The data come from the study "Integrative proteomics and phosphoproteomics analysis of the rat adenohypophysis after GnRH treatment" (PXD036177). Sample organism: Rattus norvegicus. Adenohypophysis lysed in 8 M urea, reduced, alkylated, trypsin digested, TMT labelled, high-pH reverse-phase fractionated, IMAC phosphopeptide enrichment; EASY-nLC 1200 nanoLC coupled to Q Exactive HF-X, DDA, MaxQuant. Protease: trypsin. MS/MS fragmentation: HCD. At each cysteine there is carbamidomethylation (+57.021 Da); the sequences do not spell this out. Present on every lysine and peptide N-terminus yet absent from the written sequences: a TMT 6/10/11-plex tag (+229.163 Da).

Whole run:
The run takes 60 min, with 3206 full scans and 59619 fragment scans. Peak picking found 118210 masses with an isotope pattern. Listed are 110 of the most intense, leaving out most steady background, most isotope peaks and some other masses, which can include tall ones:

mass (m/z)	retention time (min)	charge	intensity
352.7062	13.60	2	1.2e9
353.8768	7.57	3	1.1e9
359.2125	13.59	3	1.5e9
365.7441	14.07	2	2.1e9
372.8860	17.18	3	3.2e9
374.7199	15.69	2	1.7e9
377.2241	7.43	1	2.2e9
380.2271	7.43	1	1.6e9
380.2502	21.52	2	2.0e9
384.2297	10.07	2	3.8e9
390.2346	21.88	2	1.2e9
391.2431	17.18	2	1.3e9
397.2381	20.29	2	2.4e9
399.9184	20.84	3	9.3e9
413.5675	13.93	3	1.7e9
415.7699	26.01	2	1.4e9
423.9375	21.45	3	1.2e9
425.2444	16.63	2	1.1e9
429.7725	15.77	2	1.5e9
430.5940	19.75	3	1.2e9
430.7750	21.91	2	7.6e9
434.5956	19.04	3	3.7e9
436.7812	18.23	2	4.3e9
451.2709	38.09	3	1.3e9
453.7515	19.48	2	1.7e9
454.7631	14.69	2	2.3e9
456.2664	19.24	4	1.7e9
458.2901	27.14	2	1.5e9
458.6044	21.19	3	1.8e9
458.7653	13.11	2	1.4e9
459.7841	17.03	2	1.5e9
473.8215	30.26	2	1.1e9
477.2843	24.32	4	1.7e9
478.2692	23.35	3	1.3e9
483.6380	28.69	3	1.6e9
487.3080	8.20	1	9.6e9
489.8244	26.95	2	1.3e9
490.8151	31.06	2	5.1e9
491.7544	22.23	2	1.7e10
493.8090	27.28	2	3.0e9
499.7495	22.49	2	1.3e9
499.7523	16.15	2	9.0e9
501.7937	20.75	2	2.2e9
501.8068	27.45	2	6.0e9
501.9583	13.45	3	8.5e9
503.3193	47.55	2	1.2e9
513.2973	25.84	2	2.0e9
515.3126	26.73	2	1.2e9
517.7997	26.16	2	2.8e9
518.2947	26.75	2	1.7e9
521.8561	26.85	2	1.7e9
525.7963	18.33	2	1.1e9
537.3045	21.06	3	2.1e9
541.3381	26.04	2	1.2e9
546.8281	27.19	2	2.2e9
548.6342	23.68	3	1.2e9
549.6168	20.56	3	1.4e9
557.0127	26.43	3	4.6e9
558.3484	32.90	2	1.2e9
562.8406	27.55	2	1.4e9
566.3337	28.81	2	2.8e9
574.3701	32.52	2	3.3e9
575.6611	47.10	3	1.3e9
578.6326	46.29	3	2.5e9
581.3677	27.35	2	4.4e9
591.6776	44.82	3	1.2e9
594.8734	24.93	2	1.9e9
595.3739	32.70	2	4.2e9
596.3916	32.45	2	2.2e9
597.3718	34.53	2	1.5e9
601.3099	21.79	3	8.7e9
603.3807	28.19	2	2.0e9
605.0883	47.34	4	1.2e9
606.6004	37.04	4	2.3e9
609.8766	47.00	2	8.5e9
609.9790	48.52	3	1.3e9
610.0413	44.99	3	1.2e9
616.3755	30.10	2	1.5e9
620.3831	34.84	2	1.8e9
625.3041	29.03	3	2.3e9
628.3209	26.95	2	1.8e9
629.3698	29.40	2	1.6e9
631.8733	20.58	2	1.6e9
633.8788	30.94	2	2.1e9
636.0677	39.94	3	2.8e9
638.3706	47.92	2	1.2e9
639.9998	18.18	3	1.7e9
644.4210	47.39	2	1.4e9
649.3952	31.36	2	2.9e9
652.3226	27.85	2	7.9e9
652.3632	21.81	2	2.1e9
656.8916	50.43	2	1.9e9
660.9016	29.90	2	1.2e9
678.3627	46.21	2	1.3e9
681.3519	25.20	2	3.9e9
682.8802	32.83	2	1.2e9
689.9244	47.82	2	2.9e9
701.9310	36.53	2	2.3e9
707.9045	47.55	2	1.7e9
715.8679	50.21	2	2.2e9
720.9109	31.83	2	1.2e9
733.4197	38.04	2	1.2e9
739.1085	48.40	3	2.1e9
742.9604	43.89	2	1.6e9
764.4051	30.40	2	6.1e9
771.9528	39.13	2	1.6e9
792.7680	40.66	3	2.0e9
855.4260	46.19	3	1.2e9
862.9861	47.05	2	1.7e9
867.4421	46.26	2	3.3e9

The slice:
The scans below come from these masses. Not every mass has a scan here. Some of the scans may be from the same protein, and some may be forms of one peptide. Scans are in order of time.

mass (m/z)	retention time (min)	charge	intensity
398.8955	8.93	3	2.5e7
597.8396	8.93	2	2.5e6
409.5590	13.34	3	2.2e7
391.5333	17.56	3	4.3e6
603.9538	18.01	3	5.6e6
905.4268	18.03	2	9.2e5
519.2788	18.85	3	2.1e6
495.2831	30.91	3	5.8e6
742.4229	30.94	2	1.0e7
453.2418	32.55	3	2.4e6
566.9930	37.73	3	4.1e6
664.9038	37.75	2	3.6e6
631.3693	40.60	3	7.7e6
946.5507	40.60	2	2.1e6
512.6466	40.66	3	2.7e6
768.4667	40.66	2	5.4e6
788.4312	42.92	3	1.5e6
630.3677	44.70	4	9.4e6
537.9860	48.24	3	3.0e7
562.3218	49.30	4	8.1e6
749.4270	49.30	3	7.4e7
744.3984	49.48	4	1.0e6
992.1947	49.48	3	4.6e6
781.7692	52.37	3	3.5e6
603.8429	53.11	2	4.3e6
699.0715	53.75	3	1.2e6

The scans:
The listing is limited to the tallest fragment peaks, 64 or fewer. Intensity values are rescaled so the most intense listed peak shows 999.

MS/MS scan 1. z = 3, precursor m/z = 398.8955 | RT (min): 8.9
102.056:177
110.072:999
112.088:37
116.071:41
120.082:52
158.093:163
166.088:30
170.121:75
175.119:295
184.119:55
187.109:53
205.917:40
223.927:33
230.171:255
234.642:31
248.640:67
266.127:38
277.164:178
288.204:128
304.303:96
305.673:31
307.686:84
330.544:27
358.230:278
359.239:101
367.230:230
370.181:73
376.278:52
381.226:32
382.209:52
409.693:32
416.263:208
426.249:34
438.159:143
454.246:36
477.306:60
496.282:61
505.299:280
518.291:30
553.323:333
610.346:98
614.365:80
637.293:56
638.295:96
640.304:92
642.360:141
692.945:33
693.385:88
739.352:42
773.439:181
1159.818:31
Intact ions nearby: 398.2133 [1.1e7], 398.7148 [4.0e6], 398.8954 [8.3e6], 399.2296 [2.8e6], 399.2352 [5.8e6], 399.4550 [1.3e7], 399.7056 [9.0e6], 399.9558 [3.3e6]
Fragment annotation:
imm(H)	110.072
imm(R-NH3)	112.088
imm(F)	120.082
y1-NH3	158.093
y1	175.119
tag ion	230.171
internal-HQ	266.127
y4^2	277.164
y2	288.204
b1	358.230
y3	416.263
b5^2	454.246
a2	477.306
b2	505.299
y4	553.323
a3	614.365
b3	642.360
Sequence: QFHHQLR (99%)
Source protein: Eukaryotic translation initiation factor 3 subunit C (Eif3c, B5DFC8)

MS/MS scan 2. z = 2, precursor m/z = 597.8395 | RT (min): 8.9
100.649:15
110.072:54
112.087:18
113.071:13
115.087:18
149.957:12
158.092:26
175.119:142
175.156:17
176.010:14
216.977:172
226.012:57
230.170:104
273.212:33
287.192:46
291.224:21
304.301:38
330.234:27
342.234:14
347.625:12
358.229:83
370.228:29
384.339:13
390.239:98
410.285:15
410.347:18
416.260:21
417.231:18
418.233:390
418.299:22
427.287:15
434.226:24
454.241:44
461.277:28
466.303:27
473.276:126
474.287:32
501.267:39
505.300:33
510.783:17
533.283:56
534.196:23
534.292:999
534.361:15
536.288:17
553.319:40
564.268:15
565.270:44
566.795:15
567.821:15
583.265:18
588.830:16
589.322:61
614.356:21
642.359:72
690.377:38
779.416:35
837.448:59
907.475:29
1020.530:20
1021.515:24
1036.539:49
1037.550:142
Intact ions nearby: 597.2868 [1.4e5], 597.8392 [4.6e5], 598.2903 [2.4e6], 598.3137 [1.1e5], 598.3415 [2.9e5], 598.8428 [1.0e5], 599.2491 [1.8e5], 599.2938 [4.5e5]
Same neutral mass as scan 1, in a different charge state and at about the same time. Recurring here: scan 1's b1, b2, b3, b5^2, y1, y3 and y4.
Fragment annotation:
imm(H)	110.072
imm(R-NH3)	112.087
y1-NH3	158.092
y1	175.119
tag ion	230.170
a1	330.234
b1	358.229
y3	416.260
b5^2	454.241
b2	505.300
b6^2	510.783
y4	553.319
precursor-H2O^2	588.830
precursor-NH3^2	589.322
a3	614.356
b3	642.359
y5	690.377
b4	779.416
y6	837.448
b5	907.475
Sequence: QFHHQLR (99%)
Source protein: Eukaryotic translation initiation factor 3 subunit C (Eif3c, B5DFC8)

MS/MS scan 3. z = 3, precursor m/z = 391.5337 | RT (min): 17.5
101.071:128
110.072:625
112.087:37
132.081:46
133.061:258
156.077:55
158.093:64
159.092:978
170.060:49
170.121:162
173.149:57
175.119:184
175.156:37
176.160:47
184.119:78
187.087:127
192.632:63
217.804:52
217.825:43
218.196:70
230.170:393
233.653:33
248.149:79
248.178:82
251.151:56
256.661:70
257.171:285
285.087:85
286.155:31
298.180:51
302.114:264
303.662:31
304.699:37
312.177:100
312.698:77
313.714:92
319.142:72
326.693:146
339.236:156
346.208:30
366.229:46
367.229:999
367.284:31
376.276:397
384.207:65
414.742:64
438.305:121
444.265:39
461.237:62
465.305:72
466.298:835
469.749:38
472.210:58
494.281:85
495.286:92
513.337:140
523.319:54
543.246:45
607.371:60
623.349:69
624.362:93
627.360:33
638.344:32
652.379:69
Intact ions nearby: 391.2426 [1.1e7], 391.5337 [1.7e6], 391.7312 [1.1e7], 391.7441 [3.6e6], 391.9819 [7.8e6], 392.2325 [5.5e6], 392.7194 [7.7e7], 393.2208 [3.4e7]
Fragment annotation:
imm(H)	110.072
imm(R-NH3)	112.087
y1-NH3	158.093
imm(W)	159.092
y1	175.119
tag ion	230.170
b2	444.265
y3	472.210
y4	543.246
Sequence: DVWAHCR (90%)
Source protein: Secreted phosphoprotein 24 (Spp2, Q62740)

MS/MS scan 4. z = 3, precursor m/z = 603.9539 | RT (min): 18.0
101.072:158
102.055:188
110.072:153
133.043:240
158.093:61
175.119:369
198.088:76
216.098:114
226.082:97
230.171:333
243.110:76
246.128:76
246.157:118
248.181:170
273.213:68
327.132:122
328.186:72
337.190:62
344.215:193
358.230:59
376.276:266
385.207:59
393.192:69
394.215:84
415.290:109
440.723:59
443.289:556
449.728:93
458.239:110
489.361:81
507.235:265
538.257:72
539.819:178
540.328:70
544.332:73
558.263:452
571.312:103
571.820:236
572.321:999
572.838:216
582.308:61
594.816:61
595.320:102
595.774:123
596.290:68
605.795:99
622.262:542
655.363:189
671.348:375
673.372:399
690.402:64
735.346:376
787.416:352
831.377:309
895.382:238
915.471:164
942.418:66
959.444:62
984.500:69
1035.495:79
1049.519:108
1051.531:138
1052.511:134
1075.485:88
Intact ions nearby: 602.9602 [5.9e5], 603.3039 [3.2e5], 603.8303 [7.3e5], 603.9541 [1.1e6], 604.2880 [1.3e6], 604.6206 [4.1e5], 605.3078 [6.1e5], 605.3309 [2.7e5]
Fragment annotation:
imm(Q)	101.072
imm(E)	102.055
imm(C(cam))	133.043
y1-NH3	158.093
y1	175.119
internal-TN-H2O	198.088
internal-TN	216.098
tag ion	230.171
internal-NQ	243.110
y2	246.157
b1	344.215
y3	393.192
a2	415.290
y4	507.235
a3	544.332
y5-CH4SO	558.263
b3	572.321
y5	622.262
b4-H2O	655.363
y6-CH4SO	671.348
b4	673.372
y6	735.346
b5	787.416
y7-CH4SO	831.377
y7	895.382
b6	915.471
y8-CH4SO	959.444
Sequence: NVETNQCLDNM(+15.99)AR (99%)
Source protein: Polypeptide N-acetylgalactosaminyltransferase 1 (Galnt1, Q10473)

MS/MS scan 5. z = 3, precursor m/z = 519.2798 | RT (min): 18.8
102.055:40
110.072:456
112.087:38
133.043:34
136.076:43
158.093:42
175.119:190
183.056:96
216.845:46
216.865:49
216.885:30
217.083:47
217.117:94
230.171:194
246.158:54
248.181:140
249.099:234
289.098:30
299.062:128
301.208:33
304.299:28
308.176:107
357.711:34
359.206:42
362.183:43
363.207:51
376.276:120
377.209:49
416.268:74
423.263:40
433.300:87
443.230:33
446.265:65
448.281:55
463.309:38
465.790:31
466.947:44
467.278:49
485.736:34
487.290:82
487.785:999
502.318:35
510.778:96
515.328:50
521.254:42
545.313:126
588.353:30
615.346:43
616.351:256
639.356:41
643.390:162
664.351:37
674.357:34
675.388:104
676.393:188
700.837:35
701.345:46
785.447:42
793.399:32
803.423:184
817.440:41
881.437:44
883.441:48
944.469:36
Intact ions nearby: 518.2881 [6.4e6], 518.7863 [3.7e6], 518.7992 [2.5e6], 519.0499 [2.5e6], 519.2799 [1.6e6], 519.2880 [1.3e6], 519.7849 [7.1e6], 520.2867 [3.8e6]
Fragment annotation:
imm(E)	102.055
imm(H)	110.072
imm(R-NH3)	112.087
imm(C(cam))	133.043
y1-NH3	158.093
y1	175.119
tag ion	230.171
internal-CGA	289.098
b5^2	377.209
b2	416.268
b7^2	485.736
y5	515.328
b8^2	521.254
b3	545.313
a4	588.353
b4	616.351
y7	643.390
y8	803.423
Sequence: SVEAHCGAVLAGR (99%)
Source protein: Intraflagellar transport protein 80 homolog (Ift80, Q66HB3)

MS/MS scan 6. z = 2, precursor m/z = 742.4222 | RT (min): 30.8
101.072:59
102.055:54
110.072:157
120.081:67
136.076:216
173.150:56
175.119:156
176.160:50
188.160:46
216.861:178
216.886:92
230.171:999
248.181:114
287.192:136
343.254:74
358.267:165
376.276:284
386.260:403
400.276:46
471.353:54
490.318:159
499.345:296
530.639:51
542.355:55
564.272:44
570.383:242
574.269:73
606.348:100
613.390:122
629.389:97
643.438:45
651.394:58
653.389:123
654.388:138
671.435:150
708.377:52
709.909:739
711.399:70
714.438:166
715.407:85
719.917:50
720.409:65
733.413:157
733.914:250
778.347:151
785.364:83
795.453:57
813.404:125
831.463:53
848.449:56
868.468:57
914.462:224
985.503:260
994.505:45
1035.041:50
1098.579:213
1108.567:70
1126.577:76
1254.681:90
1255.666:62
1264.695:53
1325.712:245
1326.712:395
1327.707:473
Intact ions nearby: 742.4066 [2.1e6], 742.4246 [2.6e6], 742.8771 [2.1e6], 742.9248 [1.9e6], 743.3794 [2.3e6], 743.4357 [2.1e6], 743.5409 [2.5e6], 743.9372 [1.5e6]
Fragment annotation:
imm(Y)	136.076
tag ion	230.171
b1	287.192
a2	358.267
y1	376.276
b2	386.260
a3	471.353
y2	490.318
b3	499.345
b4	570.383
a5	643.438
y3	653.389
b5	671.435
precursor-H2O^2	733.413
precursor-NH3^2	733.914
y4	813.404
b6	831.463
y5	914.462
y6	985.503
y7	1098.579
b8	1108.567
Sequence: GVLATCYNK (99%)
Source protein: EARP and GARP complex-interacting protein 1 (Eipr1, Q5PPK9)

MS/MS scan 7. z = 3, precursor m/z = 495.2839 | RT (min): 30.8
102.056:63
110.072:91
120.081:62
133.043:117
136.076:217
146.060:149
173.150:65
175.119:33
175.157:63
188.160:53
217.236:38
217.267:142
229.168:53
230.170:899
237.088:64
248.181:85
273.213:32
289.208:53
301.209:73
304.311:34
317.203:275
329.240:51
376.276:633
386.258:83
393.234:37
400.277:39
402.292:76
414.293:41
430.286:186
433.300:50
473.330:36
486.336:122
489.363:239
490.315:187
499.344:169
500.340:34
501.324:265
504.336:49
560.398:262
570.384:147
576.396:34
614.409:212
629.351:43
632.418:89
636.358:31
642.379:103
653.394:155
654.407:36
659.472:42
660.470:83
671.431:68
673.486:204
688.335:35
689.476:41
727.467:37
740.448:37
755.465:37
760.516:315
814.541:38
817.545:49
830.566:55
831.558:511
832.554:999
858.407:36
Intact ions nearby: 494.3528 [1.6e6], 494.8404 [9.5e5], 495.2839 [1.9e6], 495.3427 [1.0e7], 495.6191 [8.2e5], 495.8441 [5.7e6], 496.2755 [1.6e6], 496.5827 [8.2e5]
The same neutral mass as scan 6, at another charge and at about the same time. Shared peaks include scan 6's b2, b3, b4, b5, y1, y2 and y3.
Fragment annotation:
imm(C(cam))	133.043
imm(Y)	136.076
tag ion	230.170
y1	376.276
b2	386.258
y2	490.315
b3	499.344
b4	570.384
y3-NH3	636.358
y3	653.394
b5	671.431
Sequence: GVLATCYNK (98%)
Source protein: EARP and GARP complex-interacting protein 1 (Eipr1, Q5PPK9)

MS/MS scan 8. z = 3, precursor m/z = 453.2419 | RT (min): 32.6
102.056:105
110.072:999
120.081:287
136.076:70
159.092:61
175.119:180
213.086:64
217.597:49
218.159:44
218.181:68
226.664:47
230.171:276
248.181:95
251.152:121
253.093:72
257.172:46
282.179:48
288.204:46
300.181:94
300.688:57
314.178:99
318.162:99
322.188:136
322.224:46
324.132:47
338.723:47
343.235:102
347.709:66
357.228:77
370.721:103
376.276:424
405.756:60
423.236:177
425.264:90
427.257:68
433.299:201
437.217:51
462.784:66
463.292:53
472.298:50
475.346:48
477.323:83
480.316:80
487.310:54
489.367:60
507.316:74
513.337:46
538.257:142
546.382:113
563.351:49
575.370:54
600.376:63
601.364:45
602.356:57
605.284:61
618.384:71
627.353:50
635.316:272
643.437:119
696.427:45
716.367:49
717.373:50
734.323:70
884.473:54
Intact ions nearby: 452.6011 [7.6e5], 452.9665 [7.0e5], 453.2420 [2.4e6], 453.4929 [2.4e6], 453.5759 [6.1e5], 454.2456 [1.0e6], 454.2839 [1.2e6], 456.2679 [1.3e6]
Fragment annotation:
imm(E)	102.056
imm(F)	120.081
tag ion	230.171
y1	376.276
y2	477.323
b3	605.284
b4	734.323
Sequence: MDEEFTK (90%)
Source protein: Eukaryotic translation initiation factor 3 subunit C (Eif3c, B5DFC8)

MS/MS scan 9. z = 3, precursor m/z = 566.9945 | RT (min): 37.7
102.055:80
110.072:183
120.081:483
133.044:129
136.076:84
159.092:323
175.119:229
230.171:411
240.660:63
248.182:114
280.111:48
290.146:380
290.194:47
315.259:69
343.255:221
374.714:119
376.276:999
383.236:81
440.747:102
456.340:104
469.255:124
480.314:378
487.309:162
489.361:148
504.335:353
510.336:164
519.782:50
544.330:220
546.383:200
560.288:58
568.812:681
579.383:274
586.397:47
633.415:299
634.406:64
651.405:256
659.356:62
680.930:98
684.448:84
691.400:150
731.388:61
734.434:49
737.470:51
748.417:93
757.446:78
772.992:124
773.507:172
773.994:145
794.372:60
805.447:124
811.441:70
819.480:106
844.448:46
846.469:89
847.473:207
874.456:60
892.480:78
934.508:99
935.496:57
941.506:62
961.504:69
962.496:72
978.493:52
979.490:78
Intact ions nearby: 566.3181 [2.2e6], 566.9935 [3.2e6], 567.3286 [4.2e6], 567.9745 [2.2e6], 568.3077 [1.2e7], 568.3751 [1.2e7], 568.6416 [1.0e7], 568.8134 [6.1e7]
Fragment annotation:
imm(E)	102.055
imm(H)	110.072
imm(W)	159.092
tag ion	230.171
b2^2	240.660
b3^2	290.194
a1	315.259
b1	343.255
y1	376.276
b4^2	383.236
b2	480.314
y2	489.361
y3	546.383
b3	579.383
y4	633.415
y6	819.480
Sequence: IHVWNGESGIK at M+1 (90%)

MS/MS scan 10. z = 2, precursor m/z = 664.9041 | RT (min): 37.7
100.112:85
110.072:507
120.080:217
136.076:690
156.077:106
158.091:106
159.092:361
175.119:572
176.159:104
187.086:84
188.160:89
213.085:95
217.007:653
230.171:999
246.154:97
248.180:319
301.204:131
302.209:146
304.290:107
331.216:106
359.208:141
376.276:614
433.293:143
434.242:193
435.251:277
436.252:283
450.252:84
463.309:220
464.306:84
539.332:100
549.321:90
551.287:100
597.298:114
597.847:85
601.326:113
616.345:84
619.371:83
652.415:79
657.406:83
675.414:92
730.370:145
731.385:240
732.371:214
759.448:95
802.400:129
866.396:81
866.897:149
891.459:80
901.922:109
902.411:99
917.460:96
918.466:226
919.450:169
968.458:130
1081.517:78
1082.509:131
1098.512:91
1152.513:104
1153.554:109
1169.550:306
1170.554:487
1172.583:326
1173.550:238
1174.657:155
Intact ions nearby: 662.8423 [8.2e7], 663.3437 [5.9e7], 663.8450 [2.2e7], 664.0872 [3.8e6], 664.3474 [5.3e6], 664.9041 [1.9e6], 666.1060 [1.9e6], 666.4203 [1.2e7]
Fragment annotation:
imm(Y)	136.076
tag ion	230.171
y1	376.276
b2	450.252
y2	539.332
b3	549.321
y3	652.415
Sequence: YGVQLYK (90%)
Source protein: Growth factor receptor-bound protein 7 (Grb7, Q9QZC5)

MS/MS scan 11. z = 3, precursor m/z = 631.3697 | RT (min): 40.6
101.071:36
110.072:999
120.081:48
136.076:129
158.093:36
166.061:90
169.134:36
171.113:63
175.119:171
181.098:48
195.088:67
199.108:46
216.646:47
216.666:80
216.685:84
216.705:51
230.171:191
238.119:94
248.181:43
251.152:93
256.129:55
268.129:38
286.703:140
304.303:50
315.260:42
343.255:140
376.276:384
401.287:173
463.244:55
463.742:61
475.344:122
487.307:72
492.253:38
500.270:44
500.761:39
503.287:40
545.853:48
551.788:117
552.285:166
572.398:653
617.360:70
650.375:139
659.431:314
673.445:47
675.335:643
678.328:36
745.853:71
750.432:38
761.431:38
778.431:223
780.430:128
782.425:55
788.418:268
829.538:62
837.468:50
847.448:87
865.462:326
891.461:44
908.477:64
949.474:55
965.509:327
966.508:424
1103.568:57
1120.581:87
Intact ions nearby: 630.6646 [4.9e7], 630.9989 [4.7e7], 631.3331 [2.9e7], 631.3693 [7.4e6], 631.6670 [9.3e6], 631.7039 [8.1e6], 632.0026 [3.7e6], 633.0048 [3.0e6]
Fragment annotation:
imm(Q)	101.071
imm(Y)	136.076
tag ion	230.171
internal-PTG-H2O	238.119
internal-PTG	256.129
y3^2	286.703
a1	315.260
b1	343.255
y1	376.276
y2	475.344
b3	487.307
y3	572.398
b4	650.375
y4	659.431
a5	750.432
b5	778.431
y6	829.538
a6	837.468
b6-H2O	847.448
b6	865.462
b9-NH3	1103.568
b9	1120.581
Sequence: ISGYQSPTGLSPVK (99%)
Source protein: 15-oxoprostaglandin 13-reductase (Ptgr3, D4A264)

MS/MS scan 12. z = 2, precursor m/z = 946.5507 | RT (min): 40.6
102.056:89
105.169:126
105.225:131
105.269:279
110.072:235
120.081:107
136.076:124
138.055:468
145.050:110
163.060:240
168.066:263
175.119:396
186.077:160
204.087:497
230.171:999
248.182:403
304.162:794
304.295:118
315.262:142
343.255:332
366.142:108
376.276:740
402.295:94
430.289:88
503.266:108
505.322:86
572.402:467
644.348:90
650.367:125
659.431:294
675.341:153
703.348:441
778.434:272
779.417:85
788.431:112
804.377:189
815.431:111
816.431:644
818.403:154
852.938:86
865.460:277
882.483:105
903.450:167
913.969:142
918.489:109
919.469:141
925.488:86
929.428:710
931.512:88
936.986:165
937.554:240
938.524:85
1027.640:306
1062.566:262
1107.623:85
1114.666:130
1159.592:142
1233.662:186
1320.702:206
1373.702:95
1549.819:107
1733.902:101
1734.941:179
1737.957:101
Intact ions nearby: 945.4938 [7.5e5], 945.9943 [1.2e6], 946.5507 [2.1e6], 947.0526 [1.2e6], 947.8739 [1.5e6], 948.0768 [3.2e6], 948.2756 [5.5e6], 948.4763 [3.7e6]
Same neutral mass as scan 11, in a different charge state and at about the same time. Recurring here: that scan's b1, b4, b5, b6, y1, y3 and y4.
Fragment annotation:
imm(Y)	136.076
tag ion	230.171
a1	315.262
b1	343.255
y1	376.276
a2	402.295
b2	430.289
y8-H2O^2	505.322
y3	572.402
b4	650.367
y4	659.431
b5	778.434
b6	865.460
precursor-H2O^2	937.554
y8	1027.640
y9	1114.666
b10	1233.662
b11	1320.702
y13	1549.819
Sequence: ISGYQSPTGLSPVK (99%)
Source protein: 15-oxoprostaglandin 13-reductase (Ptgr3, D4A264)

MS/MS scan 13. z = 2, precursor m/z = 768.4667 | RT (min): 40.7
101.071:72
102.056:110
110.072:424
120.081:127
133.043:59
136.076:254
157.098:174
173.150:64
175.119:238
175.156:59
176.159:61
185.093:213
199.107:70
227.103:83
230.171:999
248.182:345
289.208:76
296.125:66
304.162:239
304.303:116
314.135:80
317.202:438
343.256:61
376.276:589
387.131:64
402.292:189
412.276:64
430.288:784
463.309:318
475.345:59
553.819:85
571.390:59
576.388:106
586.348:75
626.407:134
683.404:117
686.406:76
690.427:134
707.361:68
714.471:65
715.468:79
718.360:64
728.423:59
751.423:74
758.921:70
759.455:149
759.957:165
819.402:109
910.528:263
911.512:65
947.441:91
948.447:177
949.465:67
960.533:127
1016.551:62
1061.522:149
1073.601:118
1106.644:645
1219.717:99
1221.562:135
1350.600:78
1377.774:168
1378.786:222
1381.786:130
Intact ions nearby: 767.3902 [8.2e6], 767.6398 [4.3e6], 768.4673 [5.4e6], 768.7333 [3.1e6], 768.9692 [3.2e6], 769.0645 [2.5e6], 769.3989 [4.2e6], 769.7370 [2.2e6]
Fragment annotation:
imm(Y)	136.076
internal-VG	157.098
tag ion	230.171
a1	289.208
b1	317.202
y1	376.276
a2	402.292
b2-H2O	412.276
b2	430.288
y2	463.309
y8^2	553.819
y3	576.388
b4	626.407
y4	690.427
precursor-H2O^2	759.455
precursor-NH3^2	759.957
y6	910.528
b7	960.533
b8	1073.601
y8	1106.644
y9	1219.717
Sequence: SLPVGYNISK (99%)
Source protein: DNA-directed RNA polymerase III subunit RPC3 (Polr3c, Q5XIL3)

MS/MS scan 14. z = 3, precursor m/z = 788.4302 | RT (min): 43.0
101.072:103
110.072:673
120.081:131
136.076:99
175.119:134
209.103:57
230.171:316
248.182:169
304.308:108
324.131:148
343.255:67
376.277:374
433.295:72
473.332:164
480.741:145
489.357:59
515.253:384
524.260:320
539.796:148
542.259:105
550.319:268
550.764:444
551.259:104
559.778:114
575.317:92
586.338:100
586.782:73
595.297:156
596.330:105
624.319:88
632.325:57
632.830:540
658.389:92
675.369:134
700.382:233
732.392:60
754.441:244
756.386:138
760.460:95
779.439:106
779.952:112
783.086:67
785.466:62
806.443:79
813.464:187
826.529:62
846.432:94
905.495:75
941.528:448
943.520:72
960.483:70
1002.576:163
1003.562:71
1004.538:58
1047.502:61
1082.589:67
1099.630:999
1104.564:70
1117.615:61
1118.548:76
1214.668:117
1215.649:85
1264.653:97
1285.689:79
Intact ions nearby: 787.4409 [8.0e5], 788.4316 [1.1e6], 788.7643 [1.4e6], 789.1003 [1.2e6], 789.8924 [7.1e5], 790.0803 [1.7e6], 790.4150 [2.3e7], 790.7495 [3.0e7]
Fragment annotation:
imm(Q)	101.072
imm(H)	110.072
imm(Y)	136.076
y1	175.119
internal-HA	209.103
tag ion	230.171
internal-HAD	324.131
b1	343.255
b7^2	539.796
y9^2	550.319
b8^2	575.317
b3	586.338
b9-NH3^2	624.319
b9^2	632.830
b4	700.382
b5	813.464
b6	941.528
y8	1002.576
y9	1099.630
y10	1214.668
b9	1264.653
y11	1285.689
Sequence: LQDNIQHADPPVQILYNR (99%)
Source protein: Eukaryotic translation initiation factor 3 subunit C (Eif3c, B5DFC8)

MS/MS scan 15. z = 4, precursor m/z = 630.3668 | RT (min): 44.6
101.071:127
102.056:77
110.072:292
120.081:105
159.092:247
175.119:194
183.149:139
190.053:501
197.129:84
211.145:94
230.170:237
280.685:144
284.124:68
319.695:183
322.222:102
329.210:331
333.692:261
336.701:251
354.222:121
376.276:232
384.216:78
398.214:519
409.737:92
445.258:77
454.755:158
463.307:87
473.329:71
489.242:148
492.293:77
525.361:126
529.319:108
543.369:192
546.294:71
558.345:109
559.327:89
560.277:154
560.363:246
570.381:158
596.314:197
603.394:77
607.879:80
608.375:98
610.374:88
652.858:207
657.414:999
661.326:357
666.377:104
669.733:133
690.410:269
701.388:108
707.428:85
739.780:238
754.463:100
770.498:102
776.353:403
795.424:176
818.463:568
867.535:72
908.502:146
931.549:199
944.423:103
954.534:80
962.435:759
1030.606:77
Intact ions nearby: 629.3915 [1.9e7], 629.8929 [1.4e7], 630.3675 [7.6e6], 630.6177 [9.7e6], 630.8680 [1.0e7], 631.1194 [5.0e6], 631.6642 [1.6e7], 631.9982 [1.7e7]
Fragment annotation:
imm(E)	102.056
imm(H)	110.072
tag ion	230.170
y3^2	280.685
internal-PAD	284.124
y4^2	329.210
b4^2	333.692
y1	376.276
b5^2	398.214
internal-LPPH	445.258
b6^2	454.755
y2	463.307
b3	529.319
y3	560.363
b9^2	596.314
y9^2	607.879
y9^2 iso1	608.375
b10^2	652.858
y4	657.414
b4	666.377
b11^2	701.388
y5	770.498
b5	795.424
b6	908.502
Sequence: LEGHELPADLPPHLIPPSK (99%)
Source protein: EH domain-containing protein 1 (Ehd1, Q641Z6)

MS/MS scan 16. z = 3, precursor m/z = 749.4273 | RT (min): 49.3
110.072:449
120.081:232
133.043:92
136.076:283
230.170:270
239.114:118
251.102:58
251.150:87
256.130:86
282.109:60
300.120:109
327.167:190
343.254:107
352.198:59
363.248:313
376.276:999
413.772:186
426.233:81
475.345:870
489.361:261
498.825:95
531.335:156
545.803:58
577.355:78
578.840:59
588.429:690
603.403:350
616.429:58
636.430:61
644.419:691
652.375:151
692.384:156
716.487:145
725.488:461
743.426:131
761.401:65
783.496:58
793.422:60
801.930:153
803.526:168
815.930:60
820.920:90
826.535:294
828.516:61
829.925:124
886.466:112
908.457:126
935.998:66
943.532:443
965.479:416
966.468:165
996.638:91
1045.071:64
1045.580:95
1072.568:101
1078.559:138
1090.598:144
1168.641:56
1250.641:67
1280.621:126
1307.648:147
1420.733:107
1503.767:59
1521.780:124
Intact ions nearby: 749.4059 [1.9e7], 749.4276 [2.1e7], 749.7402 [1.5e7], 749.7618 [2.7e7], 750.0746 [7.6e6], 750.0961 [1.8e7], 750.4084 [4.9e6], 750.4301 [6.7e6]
Fragment annotation:
imm(H)	110.072
imm(F)	120.081
imm(C(cam))	133.043
tag ion	230.170
internal-TH	239.114
internal-HL	251.150
internal-PSD-H2O	282.109
internal-PSD	300.120
b1	343.254
internal-LTH	352.198
y4^2	363.248
y1	376.276
y5^2	413.772
y2	475.345
y7^2	498.825
b3	531.335
y8^2	578.840
y3	588.429
b4	644.419
y9^2	652.375
y4	725.488
precursor-H2O^3	743.426
y12-NH3^2	793.422
y12^2	801.930
b13-H2O^2	820.920
y5	826.535
b13^2	829.925
b14^2	886.466
b15^2	935.998
b7	943.532
y7	996.638
b8	1090.598
b9	1250.641
b10	1307.648
b11	1420.733
b12-H2O	1503.767
b12	1521.780
Sequence: LSTLPSDFCGLTHLVK (99%)
Source protein: Leucine-rich repeat-containing protein 59 (Lrrc59, Q5RJR8)

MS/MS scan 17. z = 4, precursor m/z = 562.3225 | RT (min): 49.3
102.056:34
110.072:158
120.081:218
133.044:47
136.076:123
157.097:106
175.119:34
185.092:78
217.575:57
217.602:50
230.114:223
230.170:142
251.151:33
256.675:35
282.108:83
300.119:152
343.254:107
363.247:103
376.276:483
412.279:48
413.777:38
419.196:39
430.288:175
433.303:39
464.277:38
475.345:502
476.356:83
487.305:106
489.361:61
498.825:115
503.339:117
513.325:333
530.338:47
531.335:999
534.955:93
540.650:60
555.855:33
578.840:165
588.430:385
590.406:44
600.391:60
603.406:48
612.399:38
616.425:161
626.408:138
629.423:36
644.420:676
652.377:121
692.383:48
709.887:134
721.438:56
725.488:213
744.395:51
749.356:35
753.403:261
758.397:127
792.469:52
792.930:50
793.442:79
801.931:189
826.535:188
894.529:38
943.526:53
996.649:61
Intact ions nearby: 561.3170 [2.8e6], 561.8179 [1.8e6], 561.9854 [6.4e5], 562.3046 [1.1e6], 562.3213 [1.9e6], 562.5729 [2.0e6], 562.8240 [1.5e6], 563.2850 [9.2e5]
The same neutral mass as scan 16, at another charge and at about the same time. The peaks in common include scan 16's y4^2, y5, y5^2, y7, y7^2, y8^2, y9^2 and y12^2.
Fragment annotation:
imm(H)	110.072
imm(F)	120.081
imm(C(cam))	133.044
internal-PS-CO	157.097
internal-PS	185.092
tag ion	230.170
internal-HL	251.151
internal-PSD-H2O	282.108
internal-PSD	300.119
b1	343.254
y4^2	363.247
y1	376.276
b2-H2O	412.279
y5^2	413.777
b2	430.288
y2	475.345
y7^2	498.825
a3	503.339
b3-H2O	513.325
b3	531.335
y12^3	534.955
y8^2	578.840
y3	588.430
a4	616.425
b4-H2O	626.408
b4	644.420
y9^2	652.377
y10^2	709.887
y4	725.488
y11-H2O^2	744.395
y11^2	753.403
y12-H2O^2	792.930
y12^2	801.931
y5	826.535
b7	943.526
y7	996.649
Sequence: LSTLPSDFCGLTHLVK (99%)
Source protein: Leucine-rich repeat-containing protein 59 (Lrrc59, Q5RJR8)

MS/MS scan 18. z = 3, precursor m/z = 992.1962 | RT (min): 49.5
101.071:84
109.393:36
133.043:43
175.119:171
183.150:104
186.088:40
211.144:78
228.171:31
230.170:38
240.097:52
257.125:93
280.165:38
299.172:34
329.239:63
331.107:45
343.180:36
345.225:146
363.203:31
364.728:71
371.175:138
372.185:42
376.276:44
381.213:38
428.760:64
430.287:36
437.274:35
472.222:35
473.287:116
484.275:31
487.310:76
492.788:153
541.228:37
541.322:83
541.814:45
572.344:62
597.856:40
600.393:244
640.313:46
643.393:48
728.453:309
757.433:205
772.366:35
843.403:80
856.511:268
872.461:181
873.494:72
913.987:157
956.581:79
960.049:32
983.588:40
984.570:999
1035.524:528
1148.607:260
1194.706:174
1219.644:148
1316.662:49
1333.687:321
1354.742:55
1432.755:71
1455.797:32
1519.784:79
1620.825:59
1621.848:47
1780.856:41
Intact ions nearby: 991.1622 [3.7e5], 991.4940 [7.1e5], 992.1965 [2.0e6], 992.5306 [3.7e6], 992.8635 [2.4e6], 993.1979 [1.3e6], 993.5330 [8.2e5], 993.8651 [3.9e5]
Fragment annotation:
imm(Q)	101.071
imm(C(cam))	133.043
y1	175.119
internal-PL-CO	183.150
internal-NA	186.088
internal-PL	211.144
tag ion	230.170
internal-QQ	257.125
internal-GLQ	299.172
b1	329.239
y3	345.225
internal-PLC	371.175
b2	430.287
internal-PLCT	472.222
y4	473.287
b3	487.310
b4	600.393
y6	643.393
b5	728.453
y7	757.433
b6	856.511
y8	872.461
a7	956.581
b7	984.570
y9	1035.524
y10	1148.607
b9	1194.706
y11	1219.644
y12-NH3	1316.662
y12	1333.687
b10	1354.742
y13	1432.755
b11	1455.797
y14	1519.784
y15	1620.825
y16	1780.856
Sequence: VTGLQQQPLCTSVNAIYDNAVQGLR (99%)
Source protein: Leucine-rich repeat-containing protein 59 (Lrrc59, Q5RJR8)

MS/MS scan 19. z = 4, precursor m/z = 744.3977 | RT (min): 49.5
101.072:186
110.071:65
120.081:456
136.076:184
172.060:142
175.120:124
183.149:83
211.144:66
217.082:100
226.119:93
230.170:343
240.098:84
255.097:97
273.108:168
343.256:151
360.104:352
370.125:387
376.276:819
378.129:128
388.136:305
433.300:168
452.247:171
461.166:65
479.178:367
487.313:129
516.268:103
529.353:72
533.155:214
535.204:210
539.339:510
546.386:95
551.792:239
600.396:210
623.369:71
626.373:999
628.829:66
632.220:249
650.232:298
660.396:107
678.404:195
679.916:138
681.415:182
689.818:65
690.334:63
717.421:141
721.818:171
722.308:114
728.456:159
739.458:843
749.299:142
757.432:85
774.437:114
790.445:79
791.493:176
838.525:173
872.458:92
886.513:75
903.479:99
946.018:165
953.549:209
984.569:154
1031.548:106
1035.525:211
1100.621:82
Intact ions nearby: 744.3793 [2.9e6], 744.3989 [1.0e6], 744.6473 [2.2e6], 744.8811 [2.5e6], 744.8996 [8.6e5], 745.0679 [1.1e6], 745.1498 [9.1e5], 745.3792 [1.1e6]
The same neutral mass as scan 18, in a different charge state and at about the same time. The peaks in common include that scan's b3, b4, b5, b7, y1, y7, y8 and y9.
Fragment annotation:
imm(Q)	101.072
imm(Y)	136.076
y1	175.120
tag ion	230.170
b3	487.313
b4	600.396
y6-NH3	626.373
b5	728.456
y7	757.432
y8	872.458
b7	984.569
y9	1035.525
Sequence: VTGLQQQPLCTSVNAIYDNAVQGLR (90%)
Source protein: Leucine-rich repeat-containing protein 59 (Lrrc59, Q5RJR8)

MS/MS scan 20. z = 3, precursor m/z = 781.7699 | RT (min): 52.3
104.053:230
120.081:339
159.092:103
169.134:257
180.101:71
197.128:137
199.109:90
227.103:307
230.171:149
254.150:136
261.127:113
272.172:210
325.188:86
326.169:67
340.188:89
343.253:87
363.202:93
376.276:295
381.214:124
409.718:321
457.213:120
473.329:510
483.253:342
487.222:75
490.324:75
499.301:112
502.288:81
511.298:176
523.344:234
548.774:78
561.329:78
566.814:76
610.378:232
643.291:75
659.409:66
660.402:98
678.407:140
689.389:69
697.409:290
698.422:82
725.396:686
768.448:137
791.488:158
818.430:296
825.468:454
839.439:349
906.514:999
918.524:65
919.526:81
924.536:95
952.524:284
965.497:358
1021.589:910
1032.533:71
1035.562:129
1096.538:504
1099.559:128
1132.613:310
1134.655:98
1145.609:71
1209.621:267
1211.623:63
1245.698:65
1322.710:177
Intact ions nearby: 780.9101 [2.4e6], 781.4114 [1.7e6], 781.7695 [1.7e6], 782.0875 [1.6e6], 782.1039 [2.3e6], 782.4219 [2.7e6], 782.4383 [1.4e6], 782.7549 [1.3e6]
Fragment annotation:
imm(M)	104.053
imm(F)	120.081
internal-PV-CO	169.134
internal-PV	197.128
tag ion	230.171
internal-PVG	254.150
internal-PVGA	325.188
b1	343.253
y1	376.276
y8-H2O^2	502.288
y8^2	511.298
y2	523.344
b3	561.329
y3	610.378
b4	689.389
y4	697.409
y5	768.448
b5	818.430
y6	825.468
y7	924.536
b6	965.497
y8	1021.589
b7-CH4SO	1032.533
b7	1096.538
b8	1209.621
b9	1322.710
Sequence: LAM(+15.99)QEFMILPVGASSFK (99%)
Source protein: Beta-enolase (Eno3, P15429)
Probable second peptide in the scan: LFSTLDPELM(+15.99)LNPENLPR, 3+, precursor 782.09. Ions: y2 272.172, b2 490.324, y4 499.301, b4 678.407, y6 725.396, b5 791.488, y7 839.439, b6 906.514, y8 952.524, y9 1099.559, b8 1132.613, b9 1245.698

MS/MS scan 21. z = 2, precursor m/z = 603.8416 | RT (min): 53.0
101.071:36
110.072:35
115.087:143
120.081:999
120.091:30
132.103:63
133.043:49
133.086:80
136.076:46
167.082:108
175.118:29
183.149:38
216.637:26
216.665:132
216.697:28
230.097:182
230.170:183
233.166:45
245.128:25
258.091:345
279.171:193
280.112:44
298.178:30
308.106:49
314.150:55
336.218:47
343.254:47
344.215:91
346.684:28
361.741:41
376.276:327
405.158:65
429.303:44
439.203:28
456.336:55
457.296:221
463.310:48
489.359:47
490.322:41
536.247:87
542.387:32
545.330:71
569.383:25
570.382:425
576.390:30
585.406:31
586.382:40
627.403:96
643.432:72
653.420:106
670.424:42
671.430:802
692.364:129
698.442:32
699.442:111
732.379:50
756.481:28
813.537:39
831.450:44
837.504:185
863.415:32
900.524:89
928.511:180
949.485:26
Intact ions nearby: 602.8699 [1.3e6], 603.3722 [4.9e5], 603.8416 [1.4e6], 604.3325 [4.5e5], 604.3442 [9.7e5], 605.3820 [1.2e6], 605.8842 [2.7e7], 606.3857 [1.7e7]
Fragment annotation:
imm(F)	120.081
y1	132.103
imm(C(cam))	133.043
internal-PC-CO	230.097
tag ion	230.170
internal-PC	258.091
y2	279.171
internal-CF-CO	280.112
internal-CF	308.106
b1	344.215
internal-PCF	405.158
a2	429.303
y3	439.203
b2	457.296
y4	536.247
a3	542.387
b3	570.382
a4	643.432
b4-H2O	653.420
b4	671.430
y6-H2O	732.379
a6	900.524
b6	928.511
Sequence: NLLTPCFI (99%)
Source protein: Beta-hexosaminidase subunit beta (Hexb, Q6AXR4)

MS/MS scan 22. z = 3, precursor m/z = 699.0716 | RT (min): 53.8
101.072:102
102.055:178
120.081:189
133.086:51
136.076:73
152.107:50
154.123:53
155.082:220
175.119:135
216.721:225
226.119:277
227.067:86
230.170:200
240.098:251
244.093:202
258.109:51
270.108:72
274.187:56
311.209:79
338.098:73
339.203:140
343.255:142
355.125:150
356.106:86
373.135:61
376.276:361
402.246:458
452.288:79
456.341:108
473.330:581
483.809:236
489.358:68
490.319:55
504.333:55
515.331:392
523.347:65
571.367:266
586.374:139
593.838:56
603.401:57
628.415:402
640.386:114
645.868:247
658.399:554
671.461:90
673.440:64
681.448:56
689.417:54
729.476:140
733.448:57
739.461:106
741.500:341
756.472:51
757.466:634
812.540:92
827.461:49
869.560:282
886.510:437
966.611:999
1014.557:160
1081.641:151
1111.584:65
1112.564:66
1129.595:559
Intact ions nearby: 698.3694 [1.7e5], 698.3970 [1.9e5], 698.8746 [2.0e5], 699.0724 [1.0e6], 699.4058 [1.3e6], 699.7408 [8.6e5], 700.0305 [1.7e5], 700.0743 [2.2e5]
Fragment annotation:
imm(Q)	101.072
imm(E)	102.055
internal-PG	155.082
y1	175.119
internal-PGA	226.119
tag ion	230.170
internal-EQ-H2O	240.098
internal-QD	244.093
internal-EQ	258.109
internal-DPG	270.108
y2	274.187
internal-PGAL	339.203
b1	343.255
internal-EQD-H2O	355.125
internal-EQD	373.135
y4	402.246
internal-PGALL	452.288
b2	456.341
y10^2	483.809
y5	515.331
b3	571.367
y6	628.415
b4-H2O	640.386
b4	658.399
a5	729.476
b5-H2O	739.461
y7	741.500
b5	757.466
y8	812.540
y9	869.560
b6	886.510
y10	966.611
y11	1081.641
b8-H2O	1111.584
b8-NH3	1112.564
b8	1129.595
Sequence: LLDSVEQDPGALLLGAVR (99%)
Source protein: Vacuolar fusion protein MON1 homolog (Mon1b, A0A8I6G3S1)

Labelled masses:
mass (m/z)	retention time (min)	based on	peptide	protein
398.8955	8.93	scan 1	QFHHQLR	Eif3c
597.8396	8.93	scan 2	QFHHQLR	Eif3c
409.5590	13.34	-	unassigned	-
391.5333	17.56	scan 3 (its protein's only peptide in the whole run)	DVWAHCR	Spp2 (rests on one peptide)
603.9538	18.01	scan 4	NVETNQCLDNM(+15.99)AR	Galnt1
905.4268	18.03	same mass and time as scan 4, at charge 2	NVETNQCLDNM(+15.99)AR	Galnt1
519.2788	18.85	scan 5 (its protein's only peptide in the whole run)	SVEAHCGAVLAGR	Ift80 (rests on one peptide)
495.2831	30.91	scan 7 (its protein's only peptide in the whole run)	GVLATCYNK	Eipr1 (rests on one peptide)
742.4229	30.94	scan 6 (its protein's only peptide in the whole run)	GVLATCYNK	Eipr1 (rests on one peptide)
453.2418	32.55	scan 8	MDEEFTK	Eif3c
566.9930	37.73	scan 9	IHVWNGESGIK at M+1	-
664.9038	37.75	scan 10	YGVQLYK	Grb7
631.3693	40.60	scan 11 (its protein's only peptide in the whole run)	ISGYQSPTGLSPVK	Ptgr3 (rests on one peptide)
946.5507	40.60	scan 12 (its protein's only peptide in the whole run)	ISGYQSPTGLSPVK	Ptgr3 (rests on one peptide)
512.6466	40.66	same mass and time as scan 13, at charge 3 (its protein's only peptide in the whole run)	SLPVGYNISK	Polr3c (rests on one peptide)
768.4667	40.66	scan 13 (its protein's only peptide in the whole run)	SLPVGYNISK	Polr3c (rests on one peptide)
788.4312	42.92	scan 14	LQDNIQHADPPVQILYNR	Eif3c
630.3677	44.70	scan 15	LEGHELPADLPPHLIPPSK	Ehd1
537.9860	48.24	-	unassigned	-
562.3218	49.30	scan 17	LSTLPSDFCGLTHLVK	Lrrc59
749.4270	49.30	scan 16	LSTLPSDFCGLTHLVK	Lrrc59
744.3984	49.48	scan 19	VTGLQQQPLCTSVNAIYDNAVQGLR	Lrrc59
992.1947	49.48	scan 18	VTGLQQQPLCTSVNAIYDNAVQGLR	Lrrc59
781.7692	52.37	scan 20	LAM(+15.99)QEFMILPVGASSFK	Eno3
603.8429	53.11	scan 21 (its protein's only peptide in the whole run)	NLLTPCFI	Hexb (rests on one peptide)
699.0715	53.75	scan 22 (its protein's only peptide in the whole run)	LLDSVEQDPGALLLGAVR	Mon1b (rests on one peptide)

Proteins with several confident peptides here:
- Scans 1, 2, 8 and 14: 3 peptides of Eukaryotic translation initiation factor 3 subunit C (Eif3c, B5DFC8). These scans cover residues 449-455, 592-609 and 711-717 of its 911 residues.
- Scans 16, 17, 18 and 19: 2 peptides of Leucine-rich repeat-containing protein 59 (Lrrc59, Q5RJR8). These scans cover residues 51-66 and 268-292 of its 307 residues.